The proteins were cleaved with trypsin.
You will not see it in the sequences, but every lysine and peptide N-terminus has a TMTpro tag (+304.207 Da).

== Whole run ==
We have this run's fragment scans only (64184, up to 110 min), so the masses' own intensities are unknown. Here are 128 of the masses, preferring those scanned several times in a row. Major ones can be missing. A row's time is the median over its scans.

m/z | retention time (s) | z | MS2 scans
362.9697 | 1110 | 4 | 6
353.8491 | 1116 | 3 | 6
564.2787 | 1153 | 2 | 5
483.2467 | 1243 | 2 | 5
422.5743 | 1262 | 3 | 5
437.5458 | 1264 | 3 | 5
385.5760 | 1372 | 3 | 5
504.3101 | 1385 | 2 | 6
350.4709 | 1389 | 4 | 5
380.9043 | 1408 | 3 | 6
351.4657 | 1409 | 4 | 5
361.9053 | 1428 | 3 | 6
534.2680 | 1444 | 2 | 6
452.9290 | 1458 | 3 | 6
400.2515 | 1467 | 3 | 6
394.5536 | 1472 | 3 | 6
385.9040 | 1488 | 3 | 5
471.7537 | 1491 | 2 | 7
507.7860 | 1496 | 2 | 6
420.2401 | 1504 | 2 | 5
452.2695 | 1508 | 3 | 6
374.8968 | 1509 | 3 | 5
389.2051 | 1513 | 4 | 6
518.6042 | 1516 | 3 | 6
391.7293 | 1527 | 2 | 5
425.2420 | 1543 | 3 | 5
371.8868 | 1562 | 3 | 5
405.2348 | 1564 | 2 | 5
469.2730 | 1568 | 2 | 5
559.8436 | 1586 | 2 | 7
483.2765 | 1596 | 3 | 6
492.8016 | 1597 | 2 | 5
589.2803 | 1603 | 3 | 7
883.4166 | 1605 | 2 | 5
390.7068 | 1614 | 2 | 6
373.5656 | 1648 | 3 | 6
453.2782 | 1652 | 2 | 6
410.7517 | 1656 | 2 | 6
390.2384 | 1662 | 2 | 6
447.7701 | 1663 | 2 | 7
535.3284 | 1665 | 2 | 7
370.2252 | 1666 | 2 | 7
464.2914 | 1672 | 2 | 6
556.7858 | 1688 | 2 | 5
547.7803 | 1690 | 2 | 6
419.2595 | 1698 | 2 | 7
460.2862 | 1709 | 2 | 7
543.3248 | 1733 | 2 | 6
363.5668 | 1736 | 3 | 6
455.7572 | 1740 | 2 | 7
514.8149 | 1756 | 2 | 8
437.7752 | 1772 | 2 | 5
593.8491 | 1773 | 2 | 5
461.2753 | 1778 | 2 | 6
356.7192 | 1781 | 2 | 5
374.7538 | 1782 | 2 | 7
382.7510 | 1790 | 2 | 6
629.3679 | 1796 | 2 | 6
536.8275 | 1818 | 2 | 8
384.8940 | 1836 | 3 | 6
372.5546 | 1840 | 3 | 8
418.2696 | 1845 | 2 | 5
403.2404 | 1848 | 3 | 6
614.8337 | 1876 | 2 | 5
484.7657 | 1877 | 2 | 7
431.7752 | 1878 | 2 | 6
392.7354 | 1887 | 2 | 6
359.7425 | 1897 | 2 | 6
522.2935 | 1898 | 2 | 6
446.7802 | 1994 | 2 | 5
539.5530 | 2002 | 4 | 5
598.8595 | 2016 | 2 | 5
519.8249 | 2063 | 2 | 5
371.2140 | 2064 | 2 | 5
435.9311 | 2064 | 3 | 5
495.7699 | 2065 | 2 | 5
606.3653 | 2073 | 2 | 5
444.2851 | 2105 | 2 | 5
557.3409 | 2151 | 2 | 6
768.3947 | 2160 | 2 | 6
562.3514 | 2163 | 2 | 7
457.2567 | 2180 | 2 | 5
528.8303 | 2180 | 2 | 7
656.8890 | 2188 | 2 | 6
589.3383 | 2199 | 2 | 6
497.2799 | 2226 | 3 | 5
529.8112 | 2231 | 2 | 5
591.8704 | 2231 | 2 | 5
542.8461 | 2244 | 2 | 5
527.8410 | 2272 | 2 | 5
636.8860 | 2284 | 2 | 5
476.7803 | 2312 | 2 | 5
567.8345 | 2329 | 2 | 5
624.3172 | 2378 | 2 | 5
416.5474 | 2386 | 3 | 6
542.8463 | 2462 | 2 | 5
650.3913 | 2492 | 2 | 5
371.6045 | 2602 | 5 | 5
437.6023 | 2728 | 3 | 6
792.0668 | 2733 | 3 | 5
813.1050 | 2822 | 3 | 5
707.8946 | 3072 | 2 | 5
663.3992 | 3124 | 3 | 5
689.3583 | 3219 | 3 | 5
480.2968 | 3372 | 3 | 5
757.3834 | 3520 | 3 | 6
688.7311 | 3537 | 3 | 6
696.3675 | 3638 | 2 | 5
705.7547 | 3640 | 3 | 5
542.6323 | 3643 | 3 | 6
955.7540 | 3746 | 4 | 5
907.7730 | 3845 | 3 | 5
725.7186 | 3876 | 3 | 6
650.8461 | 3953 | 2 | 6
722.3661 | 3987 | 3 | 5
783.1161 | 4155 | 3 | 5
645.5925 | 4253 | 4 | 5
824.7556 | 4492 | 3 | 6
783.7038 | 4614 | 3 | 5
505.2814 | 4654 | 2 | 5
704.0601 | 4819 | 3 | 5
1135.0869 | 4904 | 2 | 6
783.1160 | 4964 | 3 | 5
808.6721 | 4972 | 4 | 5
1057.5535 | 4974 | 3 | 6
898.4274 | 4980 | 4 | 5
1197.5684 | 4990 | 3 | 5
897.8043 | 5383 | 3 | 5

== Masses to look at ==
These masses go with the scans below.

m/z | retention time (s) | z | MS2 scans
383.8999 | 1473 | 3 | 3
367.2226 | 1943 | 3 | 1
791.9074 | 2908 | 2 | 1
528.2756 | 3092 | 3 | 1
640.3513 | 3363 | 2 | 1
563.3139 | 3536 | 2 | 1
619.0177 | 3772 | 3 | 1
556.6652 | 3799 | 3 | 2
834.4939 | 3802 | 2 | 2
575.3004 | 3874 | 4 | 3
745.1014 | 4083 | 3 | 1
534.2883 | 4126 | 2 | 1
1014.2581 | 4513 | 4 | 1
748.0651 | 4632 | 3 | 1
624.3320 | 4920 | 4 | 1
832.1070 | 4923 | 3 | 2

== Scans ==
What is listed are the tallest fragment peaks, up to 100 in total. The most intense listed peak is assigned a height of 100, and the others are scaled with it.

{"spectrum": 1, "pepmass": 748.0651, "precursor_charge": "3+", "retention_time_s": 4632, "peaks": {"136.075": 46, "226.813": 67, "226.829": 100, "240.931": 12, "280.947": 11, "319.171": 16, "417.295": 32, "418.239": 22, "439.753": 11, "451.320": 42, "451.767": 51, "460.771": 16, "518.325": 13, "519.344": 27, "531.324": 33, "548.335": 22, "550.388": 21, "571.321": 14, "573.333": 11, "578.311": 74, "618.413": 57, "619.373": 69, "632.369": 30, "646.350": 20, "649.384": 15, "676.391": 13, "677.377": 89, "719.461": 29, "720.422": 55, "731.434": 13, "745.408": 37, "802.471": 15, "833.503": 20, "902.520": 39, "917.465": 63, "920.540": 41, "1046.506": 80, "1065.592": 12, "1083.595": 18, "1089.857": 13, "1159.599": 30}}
What each peak is:
ion	m/z
immonium Y	136.075
y3	319.171
y4	418.239
b2	519.344
y5	531.324
b3	618.413
y6	646.350
b4	719.461
b5	833.503
b6-18	902.520
y9	917.465
b6	920.540
y10	1046.506
b7-18	1065.592
b7	1083.595
y11	1159.599
Peptide call: TLVTNSYIEGDVDIVSGR (99%)

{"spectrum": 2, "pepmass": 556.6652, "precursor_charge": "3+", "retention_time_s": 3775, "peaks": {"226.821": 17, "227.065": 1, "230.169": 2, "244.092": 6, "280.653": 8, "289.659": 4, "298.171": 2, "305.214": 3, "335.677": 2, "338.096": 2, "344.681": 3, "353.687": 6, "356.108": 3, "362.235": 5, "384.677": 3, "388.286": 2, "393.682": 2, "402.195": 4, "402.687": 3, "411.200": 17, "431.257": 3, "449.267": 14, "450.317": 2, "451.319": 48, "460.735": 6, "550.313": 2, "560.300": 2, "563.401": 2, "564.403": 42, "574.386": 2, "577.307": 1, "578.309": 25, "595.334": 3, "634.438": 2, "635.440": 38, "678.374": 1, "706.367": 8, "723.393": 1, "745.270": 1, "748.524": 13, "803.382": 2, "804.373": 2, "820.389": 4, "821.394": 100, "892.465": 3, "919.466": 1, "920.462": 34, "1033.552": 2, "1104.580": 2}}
What each peak is:
ion	m/z
QD internal	244.092
tag ion	305.214
b1	362.235
b2-18	431.257
b2	449.267
y1	451.319
a3	550.313
b3-18	560.300
y2	564.403
b3	578.309
y3	635.440
a4	678.374
b4	706.367
y4	748.524
b5-18	803.382
b5-17	804.373
b5	821.394
a6	892.465
b6	920.462
b7	1033.552
b8	1104.580
Peptide call: GSEQDVIALK (99%)

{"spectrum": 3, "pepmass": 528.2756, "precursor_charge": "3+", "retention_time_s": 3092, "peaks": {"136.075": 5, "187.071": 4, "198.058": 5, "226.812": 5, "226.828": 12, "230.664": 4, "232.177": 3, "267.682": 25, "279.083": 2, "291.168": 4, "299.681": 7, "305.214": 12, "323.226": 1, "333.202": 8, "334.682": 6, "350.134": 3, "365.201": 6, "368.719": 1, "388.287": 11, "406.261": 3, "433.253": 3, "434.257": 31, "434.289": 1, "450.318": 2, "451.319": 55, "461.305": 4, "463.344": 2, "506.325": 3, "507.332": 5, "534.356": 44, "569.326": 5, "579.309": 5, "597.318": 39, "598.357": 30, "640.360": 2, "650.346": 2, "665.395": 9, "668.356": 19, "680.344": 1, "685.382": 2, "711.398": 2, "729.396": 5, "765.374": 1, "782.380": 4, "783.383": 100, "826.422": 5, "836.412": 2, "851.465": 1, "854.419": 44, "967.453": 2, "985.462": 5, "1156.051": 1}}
What each peak is:
ion	m/z
immonium Y	136.075
AD internal	187.071
y2-64^2+	267.682
MM[Oxidation] internal	279.083
y2-17^2+	291.168
y2^2+	299.681
tag ion	305.214
y3-64^2+	333.202
YAD internal	350.134
y3^2+	365.201
a1	406.261
b1	434.257
y1-17	434.289
y1	451.319
y2-64	534.356
a2	569.326
b2-18	579.309
b2	597.318
y2	598.357
a3	640.360
b3-18	650.346
y3-64	665.395
b3	668.356
y3	729.396
b4-18	765.374
b4	783.383
a5	826.422
b5-18	836.412
y5-64	851.465
b5	854.419
b6-18	967.453
b6	985.462
Peptide call: EYADAMM[Oxidation]K (99%)

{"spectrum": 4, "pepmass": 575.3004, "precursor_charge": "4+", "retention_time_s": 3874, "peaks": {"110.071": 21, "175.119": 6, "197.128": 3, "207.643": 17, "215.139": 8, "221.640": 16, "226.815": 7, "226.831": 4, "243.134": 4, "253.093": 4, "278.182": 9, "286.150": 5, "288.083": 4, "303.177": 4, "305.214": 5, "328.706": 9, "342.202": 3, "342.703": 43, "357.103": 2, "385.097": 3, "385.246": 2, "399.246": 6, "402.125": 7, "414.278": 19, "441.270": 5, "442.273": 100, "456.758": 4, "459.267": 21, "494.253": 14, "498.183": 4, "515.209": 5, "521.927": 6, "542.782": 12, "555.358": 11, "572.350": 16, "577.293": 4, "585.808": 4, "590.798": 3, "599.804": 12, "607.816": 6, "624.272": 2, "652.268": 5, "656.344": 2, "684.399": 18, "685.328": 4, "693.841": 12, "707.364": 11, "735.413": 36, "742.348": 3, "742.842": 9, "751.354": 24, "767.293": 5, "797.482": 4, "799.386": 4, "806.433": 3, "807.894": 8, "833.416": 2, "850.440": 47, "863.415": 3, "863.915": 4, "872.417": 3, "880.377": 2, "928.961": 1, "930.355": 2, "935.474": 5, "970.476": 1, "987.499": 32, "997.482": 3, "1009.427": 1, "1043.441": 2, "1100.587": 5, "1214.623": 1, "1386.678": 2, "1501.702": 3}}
What each peak is:
ion	m/z
immonium H	110.071
y1	175.119
IE-28 internal	215.139
b1^2+	221.640
IE internal	243.134
HD internal	253.093
b2^2+	278.182
y2-17	286.150
y2	303.177
tag ion	305.214
b3^2+	342.703
b4^2+	399.246
a1	414.278
b1	442.273
y4	459.267
y8^2+	494.253
b2	555.358
y5	572.350
b8-17^2+	590.798
y10^2+	607.816
b3	684.399
y12-17^2+	685.328
y12^2+	693.841
y6	735.413
y13-17^2+	742.348
b4	797.482
y7-17	833.416
y7	850.440
y8-17	970.476
y8	987.499
y9	1100.587
y10	1214.623
y12	1386.678
Peptide call: HIEINGDNLHDYLGVQR selected as M+1 (90%)

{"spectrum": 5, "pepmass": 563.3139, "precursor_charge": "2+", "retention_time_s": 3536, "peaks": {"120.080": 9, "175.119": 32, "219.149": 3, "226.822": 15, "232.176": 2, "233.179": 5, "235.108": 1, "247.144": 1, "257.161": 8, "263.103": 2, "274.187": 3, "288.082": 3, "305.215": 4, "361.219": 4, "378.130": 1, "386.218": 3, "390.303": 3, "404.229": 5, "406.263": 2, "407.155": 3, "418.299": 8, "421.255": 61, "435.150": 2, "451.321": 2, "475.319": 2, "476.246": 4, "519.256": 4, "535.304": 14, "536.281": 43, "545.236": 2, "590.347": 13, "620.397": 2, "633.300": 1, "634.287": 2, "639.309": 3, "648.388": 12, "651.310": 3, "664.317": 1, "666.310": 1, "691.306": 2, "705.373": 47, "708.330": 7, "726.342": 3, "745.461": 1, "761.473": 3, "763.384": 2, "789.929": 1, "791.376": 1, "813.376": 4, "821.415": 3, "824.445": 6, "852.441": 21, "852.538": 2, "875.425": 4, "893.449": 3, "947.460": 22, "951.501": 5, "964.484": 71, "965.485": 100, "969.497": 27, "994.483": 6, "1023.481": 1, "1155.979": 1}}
What each peak is:
ion	m/z
immonium F	120.080
y1	175.119
FV-28 internal	219.149
DF-28 internal	235.108
FV internal	247.144
y2-17	257.161
DF internal	263.103
y2	274.187
GDD internal	288.082
tag ion	305.215
DDF internal	378.130
a1	390.303
y3-17	404.229
b1	418.299
y3	421.255
GDDF internal	435.150
b2	475.319
y4-17	519.256
y4	536.281
b3	590.347
y5-18	633.300
y5-17	634.287
y5	651.310
y6-17	691.306
b4	705.373
y6	708.330
a5	824.445
b5	852.441
b6	951.501
Peptide call: LGDDFVR (99%)

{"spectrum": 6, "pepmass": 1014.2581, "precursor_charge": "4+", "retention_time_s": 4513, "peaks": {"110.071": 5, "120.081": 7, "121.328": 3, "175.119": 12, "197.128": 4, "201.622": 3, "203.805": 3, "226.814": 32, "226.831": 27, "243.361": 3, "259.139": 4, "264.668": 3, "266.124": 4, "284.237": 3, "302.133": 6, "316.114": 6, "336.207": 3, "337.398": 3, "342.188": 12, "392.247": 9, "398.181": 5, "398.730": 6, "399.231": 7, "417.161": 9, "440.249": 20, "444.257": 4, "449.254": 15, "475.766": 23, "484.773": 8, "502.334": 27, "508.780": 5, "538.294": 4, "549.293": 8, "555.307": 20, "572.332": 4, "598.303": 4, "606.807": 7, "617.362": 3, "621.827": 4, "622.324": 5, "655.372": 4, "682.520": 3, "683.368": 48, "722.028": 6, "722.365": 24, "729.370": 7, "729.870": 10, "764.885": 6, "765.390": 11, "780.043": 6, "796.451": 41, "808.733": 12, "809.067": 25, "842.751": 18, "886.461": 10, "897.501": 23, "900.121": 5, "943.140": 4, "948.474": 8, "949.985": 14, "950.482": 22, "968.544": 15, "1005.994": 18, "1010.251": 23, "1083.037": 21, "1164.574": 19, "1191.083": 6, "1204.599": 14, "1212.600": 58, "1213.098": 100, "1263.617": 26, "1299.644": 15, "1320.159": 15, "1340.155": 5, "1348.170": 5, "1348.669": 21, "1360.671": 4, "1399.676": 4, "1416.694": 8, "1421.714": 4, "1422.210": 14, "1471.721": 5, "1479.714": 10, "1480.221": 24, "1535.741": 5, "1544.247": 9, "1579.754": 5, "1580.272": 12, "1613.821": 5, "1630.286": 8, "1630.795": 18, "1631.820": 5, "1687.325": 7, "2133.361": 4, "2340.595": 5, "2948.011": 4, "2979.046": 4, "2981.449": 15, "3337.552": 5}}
What each peak is:
ion	m/z
immonium H	110.071
immonium F	120.081
y1	175.119
y2-17	259.139
TAE internal	302.133
AED internal	316.114
b1	392.247
PYH internal	398.181
TAED internal	417.161
y7^2+	444.257
y4	502.334
y8^2+	508.780
b2	555.307
y5	617.362
y10^2+	621.827
y10^2+ isotope	622.324
a3	655.372
b3	683.368
y19^3+	722.028
y13^2+	729.370
y13^2+ isotope	729.870
y14^2+	764.885
y14^2+ isotope	765.390
b4	796.451
y21^3+	808.733
y21^3+ isotope	809.067
b5	897.501
y17^2+	949.985
y17^2+ isotope	950.482
b6	968.544
b15-17^2+	1005.994
b8	1212.600
b19^2+	1263.617
y24^2+	1348.170
b10-17	1399.676
b10	1416.694
y25^2+	1421.714
y25^2+ isotope	1422.210
Peptide call: SYQLTAEDFGLTPYHQEQLAGGTPEENRDILTR (99%)

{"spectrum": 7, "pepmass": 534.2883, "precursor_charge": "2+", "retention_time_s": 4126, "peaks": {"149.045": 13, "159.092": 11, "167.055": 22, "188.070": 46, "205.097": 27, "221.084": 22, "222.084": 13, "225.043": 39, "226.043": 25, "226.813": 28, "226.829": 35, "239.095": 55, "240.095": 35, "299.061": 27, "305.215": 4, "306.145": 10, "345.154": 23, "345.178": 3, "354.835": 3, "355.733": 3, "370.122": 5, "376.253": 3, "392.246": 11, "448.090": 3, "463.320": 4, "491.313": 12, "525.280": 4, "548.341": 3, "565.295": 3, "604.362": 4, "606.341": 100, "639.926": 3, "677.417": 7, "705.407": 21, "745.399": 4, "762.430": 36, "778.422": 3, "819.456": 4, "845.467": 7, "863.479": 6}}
What each peak is:
ion	m/z
immonium W	159.092
y1	205.097
tag ion	305.215
y2	306.145
y3-18	345.154
b1	392.246
a2	463.320
b2	491.313
precursor-18^2+	525.280
b3	606.341
a4	677.417
b4	705.407
b5	762.430
b6-18	845.467
b6	863.479
Peptide call: SVDVGTW (99%)

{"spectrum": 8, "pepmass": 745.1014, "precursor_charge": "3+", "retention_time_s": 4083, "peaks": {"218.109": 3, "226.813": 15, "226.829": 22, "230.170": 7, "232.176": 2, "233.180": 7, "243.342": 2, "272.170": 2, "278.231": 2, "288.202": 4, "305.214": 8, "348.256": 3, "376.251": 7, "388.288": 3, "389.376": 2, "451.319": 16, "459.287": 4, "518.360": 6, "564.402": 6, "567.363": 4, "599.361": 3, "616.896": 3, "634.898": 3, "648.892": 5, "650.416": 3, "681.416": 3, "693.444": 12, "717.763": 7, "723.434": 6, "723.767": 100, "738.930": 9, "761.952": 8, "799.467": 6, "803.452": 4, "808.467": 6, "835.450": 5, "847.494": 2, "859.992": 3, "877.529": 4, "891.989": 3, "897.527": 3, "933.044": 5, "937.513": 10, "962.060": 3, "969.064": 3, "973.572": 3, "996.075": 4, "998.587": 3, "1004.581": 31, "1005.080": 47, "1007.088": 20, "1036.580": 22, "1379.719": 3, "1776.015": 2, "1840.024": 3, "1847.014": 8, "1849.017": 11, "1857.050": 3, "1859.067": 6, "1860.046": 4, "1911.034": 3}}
What each peak is:
ion	m/z
tag ion	305.214
a1	348.256
b1	376.251
y1	451.319
b2-64	459.287
y2	564.402
b5^2+	599.361
b6^2+	648.892
y3	693.444
precursor-64^3+	723.767
y8^2+	799.467
y4	808.467
b9^2+	835.450
y9-17^2+	847.494
b10^2+	891.989
y5	937.513
y6	1036.580
y10-18	1840.024
Peptide call: AM[Oxidation]IEKVEDELK (99%)

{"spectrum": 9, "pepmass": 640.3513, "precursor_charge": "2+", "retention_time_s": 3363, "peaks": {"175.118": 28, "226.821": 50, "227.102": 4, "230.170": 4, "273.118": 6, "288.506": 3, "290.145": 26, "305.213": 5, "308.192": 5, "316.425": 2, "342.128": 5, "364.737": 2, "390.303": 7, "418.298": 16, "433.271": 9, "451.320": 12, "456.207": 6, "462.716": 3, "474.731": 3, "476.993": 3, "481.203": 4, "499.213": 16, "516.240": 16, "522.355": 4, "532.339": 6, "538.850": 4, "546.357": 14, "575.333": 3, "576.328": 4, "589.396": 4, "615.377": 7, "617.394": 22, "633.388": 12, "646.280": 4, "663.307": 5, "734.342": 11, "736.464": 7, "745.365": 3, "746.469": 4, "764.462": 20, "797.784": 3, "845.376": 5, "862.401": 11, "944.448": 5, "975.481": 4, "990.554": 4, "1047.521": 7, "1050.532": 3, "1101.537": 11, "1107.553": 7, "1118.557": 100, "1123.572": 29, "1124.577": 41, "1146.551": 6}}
What each peak is:
ion	m/z
y1	175.118
y2-17	273.118
y2	290.145
tag ion	305.213
PED internal	342.128
a1	390.303
b1	418.298
y4-17	499.213
y4	516.240
b2	546.357
a3	589.396
b3	617.394
y5-17	646.280
y5	663.307
y6	734.342
a4	736.464
b4	764.462
y7-17	845.376
y7	862.401
b6	990.554
Peptide call: LQAFPEDR (99%)

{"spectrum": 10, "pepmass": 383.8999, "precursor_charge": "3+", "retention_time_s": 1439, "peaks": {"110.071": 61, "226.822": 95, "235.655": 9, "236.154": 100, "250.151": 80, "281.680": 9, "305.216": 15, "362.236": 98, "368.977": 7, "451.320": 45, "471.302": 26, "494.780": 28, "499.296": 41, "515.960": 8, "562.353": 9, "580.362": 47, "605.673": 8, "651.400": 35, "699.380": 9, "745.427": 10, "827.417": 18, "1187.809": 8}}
What each peak is: none
Peptide call: no confident match

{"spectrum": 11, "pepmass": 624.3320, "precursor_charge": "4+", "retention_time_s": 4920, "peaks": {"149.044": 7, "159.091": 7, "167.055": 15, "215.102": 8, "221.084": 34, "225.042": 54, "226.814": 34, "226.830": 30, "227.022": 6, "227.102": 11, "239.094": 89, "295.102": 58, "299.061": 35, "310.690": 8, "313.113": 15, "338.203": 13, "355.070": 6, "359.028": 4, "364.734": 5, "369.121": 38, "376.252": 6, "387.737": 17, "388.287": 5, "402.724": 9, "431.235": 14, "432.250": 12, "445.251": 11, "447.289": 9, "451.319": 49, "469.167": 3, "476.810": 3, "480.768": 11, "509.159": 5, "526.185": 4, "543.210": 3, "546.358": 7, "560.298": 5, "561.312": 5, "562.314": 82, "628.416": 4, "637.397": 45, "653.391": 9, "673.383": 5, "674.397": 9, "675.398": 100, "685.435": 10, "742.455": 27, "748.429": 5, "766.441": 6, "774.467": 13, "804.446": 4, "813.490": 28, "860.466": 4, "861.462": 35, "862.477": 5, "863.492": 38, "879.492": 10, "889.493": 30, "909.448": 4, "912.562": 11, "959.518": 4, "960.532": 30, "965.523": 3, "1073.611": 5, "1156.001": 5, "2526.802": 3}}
What each peak is:
ion	m/z
immonium W	159.091
y2-17^2+	310.690
b1	376.252
y4^2+	432.250
b2	447.289
y1	451.319
b3	562.314
y2	637.397
b4	675.398
y3-18	748.429
y3	766.441
y4	863.492
y5-18	959.518
Peptide call: AADLIDALGQEN[Deamidated]NPEWK selected as M+1 (45%); AADLIDALGQENN[Deamidated]PEWK selected as M+1 (30%); AADLIDALGQ[Deamidated]ENNPEWK selected as M+1 (15%)

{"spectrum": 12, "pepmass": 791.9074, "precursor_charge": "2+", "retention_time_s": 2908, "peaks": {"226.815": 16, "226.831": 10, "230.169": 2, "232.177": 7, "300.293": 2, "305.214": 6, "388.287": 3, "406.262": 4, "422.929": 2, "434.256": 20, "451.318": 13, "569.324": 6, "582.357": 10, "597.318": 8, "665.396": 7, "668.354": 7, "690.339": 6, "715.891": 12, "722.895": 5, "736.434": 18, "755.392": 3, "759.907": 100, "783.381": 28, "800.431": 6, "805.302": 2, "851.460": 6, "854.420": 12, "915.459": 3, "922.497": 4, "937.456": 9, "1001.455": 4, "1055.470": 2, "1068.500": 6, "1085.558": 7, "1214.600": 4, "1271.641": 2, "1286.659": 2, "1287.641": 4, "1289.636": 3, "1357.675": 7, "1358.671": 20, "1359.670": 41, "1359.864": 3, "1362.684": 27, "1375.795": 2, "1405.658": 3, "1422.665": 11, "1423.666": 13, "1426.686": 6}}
Same neutral mass as scan 3, in a different charge state, but 3 min earlier. A modification may sit on another residue here, which would move the fragments between the two sites. The peaks in common include that scan's b1, b2, b3, b4, b5 and y1.
What each peak is:
ion	m/z
tag ion	305.214
a1	406.262
b1	434.256
y1	451.318
a2	569.324
y2	582.357
b2	597.318
y3-64	665.396
b3	668.354
y4-64	736.434
a4	755.392
precursor-64^2+	759.907
b4	783.381
y4	800.431
y5-64	851.460
b5	854.420
y5	915.459
y6-64	922.497
b6-64	937.456
b6	1001.455
b7-64	1068.500
y7-64	1085.558
Peptide call: EYADAM[Oxidation]MK (99%)

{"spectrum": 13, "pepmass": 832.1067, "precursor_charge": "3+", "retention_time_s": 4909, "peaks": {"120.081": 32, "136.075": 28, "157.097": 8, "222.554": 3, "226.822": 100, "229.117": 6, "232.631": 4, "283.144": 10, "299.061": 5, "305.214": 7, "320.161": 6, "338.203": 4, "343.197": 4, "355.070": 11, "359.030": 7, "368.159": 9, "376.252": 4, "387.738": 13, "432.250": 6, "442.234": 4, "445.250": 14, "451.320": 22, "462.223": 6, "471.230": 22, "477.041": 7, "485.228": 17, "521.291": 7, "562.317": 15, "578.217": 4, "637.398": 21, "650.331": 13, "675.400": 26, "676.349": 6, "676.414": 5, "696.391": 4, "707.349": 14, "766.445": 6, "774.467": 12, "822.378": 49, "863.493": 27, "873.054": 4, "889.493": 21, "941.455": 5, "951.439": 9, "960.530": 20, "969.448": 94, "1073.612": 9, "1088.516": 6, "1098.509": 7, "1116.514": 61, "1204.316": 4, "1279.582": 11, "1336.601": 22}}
What each peak is:
ion	m/z
tag ion	305.214
b1	376.252
y4^2+	432.250
y1	451.320
b3	562.317
y2	637.398
b4	675.400
y3	766.445
y4	863.493
Peptide call: AADLIDALGQEN[Deamidated]NPEWK selected as M+1 (45%); AADLIDALGQENN[Deamidated]PEWK selected as M+1 (25%); AADLIDALGQ[Deamidated]ENNPEWK selected as M+1 (10%)

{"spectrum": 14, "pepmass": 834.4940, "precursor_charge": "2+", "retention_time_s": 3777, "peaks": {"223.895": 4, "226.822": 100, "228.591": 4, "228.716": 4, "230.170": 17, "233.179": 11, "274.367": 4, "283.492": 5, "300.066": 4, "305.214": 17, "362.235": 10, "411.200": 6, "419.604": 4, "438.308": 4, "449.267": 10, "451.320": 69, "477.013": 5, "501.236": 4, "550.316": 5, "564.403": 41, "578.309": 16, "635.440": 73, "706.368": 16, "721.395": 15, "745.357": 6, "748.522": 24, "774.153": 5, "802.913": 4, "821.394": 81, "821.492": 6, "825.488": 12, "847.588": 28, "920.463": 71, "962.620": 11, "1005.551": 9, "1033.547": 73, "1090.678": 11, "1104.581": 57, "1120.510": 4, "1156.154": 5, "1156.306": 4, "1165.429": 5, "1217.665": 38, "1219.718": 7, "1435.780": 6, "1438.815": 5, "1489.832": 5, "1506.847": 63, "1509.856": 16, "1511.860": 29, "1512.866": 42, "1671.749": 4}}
The same neutral mass as scan 2, in a different charge state and at about the same time. Recurring here: scan 2's b5, b6, b7, b8, y1, y2, y3 and y4.
What each peak is:
ion	m/z
tag ion	305.214
b1	362.235
b2	449.267
y1	451.320
a3	550.316
y2	564.403
b3	578.309
y3	635.440
b4	706.368
y4	748.522
b5	821.394
precursor-18^2+	825.488
y5	847.588
b6	920.463
y6	962.620
a7	1005.551
b7	1033.547
y7	1090.678
b8	1104.581
b9	1217.665
y8	1219.718
Peptide call: GSEQDVIALK (99%)

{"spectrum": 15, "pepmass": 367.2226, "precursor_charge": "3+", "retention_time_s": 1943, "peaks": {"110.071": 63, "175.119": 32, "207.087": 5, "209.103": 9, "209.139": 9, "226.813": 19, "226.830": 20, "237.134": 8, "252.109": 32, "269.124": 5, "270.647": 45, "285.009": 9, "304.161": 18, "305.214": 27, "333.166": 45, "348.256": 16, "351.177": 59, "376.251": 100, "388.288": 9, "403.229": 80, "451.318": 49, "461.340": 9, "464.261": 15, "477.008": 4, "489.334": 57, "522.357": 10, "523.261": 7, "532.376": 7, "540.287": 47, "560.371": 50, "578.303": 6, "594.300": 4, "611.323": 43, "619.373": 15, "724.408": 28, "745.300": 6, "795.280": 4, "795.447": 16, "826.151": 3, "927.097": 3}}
What each peak is:
ion	m/z
immonium H	110.071
y1	175.119
AH internal	209.103
HV-28 internal	209.139
HV internal	237.134
y4^2+	270.647
y2	304.161
tag ion	305.214
a1	348.256
b1	376.251
y3	403.229
a2	461.340
b2	489.334
y4-17	523.261
a3	532.376
y4	540.287
b3	560.371
y5-17	594.300
y5	611.323
y6	724.408
Peptide call: AIAHVER (99%)

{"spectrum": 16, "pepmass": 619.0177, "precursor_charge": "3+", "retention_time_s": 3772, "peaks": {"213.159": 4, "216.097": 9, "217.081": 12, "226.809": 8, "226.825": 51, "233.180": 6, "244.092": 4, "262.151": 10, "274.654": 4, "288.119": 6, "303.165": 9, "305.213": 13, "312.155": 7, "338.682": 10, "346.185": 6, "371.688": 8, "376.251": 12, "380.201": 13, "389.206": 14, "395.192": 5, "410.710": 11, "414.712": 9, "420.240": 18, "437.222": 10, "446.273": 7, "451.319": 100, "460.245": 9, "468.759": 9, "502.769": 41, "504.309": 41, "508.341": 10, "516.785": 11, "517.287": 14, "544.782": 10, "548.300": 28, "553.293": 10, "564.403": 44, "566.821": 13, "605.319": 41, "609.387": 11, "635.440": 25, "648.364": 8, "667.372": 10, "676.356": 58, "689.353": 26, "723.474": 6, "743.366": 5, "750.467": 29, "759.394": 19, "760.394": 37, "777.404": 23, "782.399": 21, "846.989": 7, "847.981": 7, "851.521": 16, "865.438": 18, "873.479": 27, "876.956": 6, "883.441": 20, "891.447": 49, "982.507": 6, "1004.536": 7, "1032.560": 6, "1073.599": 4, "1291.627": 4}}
What each peak is:
ion	m/z
TN internal	216.097
TD internal	217.081
TDA internal	288.119
tag ion	305.213
b1	420.240
y1	451.319
b2	548.300
y2	564.403
b3	605.319
y3	635.440
a4	648.364
b4	676.356
y4	750.467
b5-18	759.394
b5	777.404
y5	851.521
b6	891.447
b7	1004.536
Peptide call: DQGATNLTDALK (99%)

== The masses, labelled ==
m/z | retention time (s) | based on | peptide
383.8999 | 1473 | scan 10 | unknown
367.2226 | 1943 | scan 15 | AIAHVER
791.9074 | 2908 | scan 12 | EYADAM[Oxidation]MK
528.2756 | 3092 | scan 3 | EYADAMM[Oxidation]K
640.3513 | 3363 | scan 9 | LQAFPEDR
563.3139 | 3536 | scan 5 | LGDDFVR
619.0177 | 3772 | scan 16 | DQGATNLTDALK
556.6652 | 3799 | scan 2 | GSEQDVIALK
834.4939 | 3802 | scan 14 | GSEQDVIALK
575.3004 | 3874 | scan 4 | HIEINGDNLHDYLGVQR selected as M+1
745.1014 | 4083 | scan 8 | AM[Oxidation]IEKVEDELK
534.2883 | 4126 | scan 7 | SVDVGTW
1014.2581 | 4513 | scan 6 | SYQLTAEDFGLTPYHQEQLAGGTPEENRDILTR
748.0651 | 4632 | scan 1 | TLVTNSYIEGDVDIVSGR
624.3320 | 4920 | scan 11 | AADLIDALGQEN[Deamidated]NPEWK selected as M+1 (uncertain)
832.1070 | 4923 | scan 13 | AADLIDALGQEN[Deamidated]NPEWK selected as M+1 (only a guess)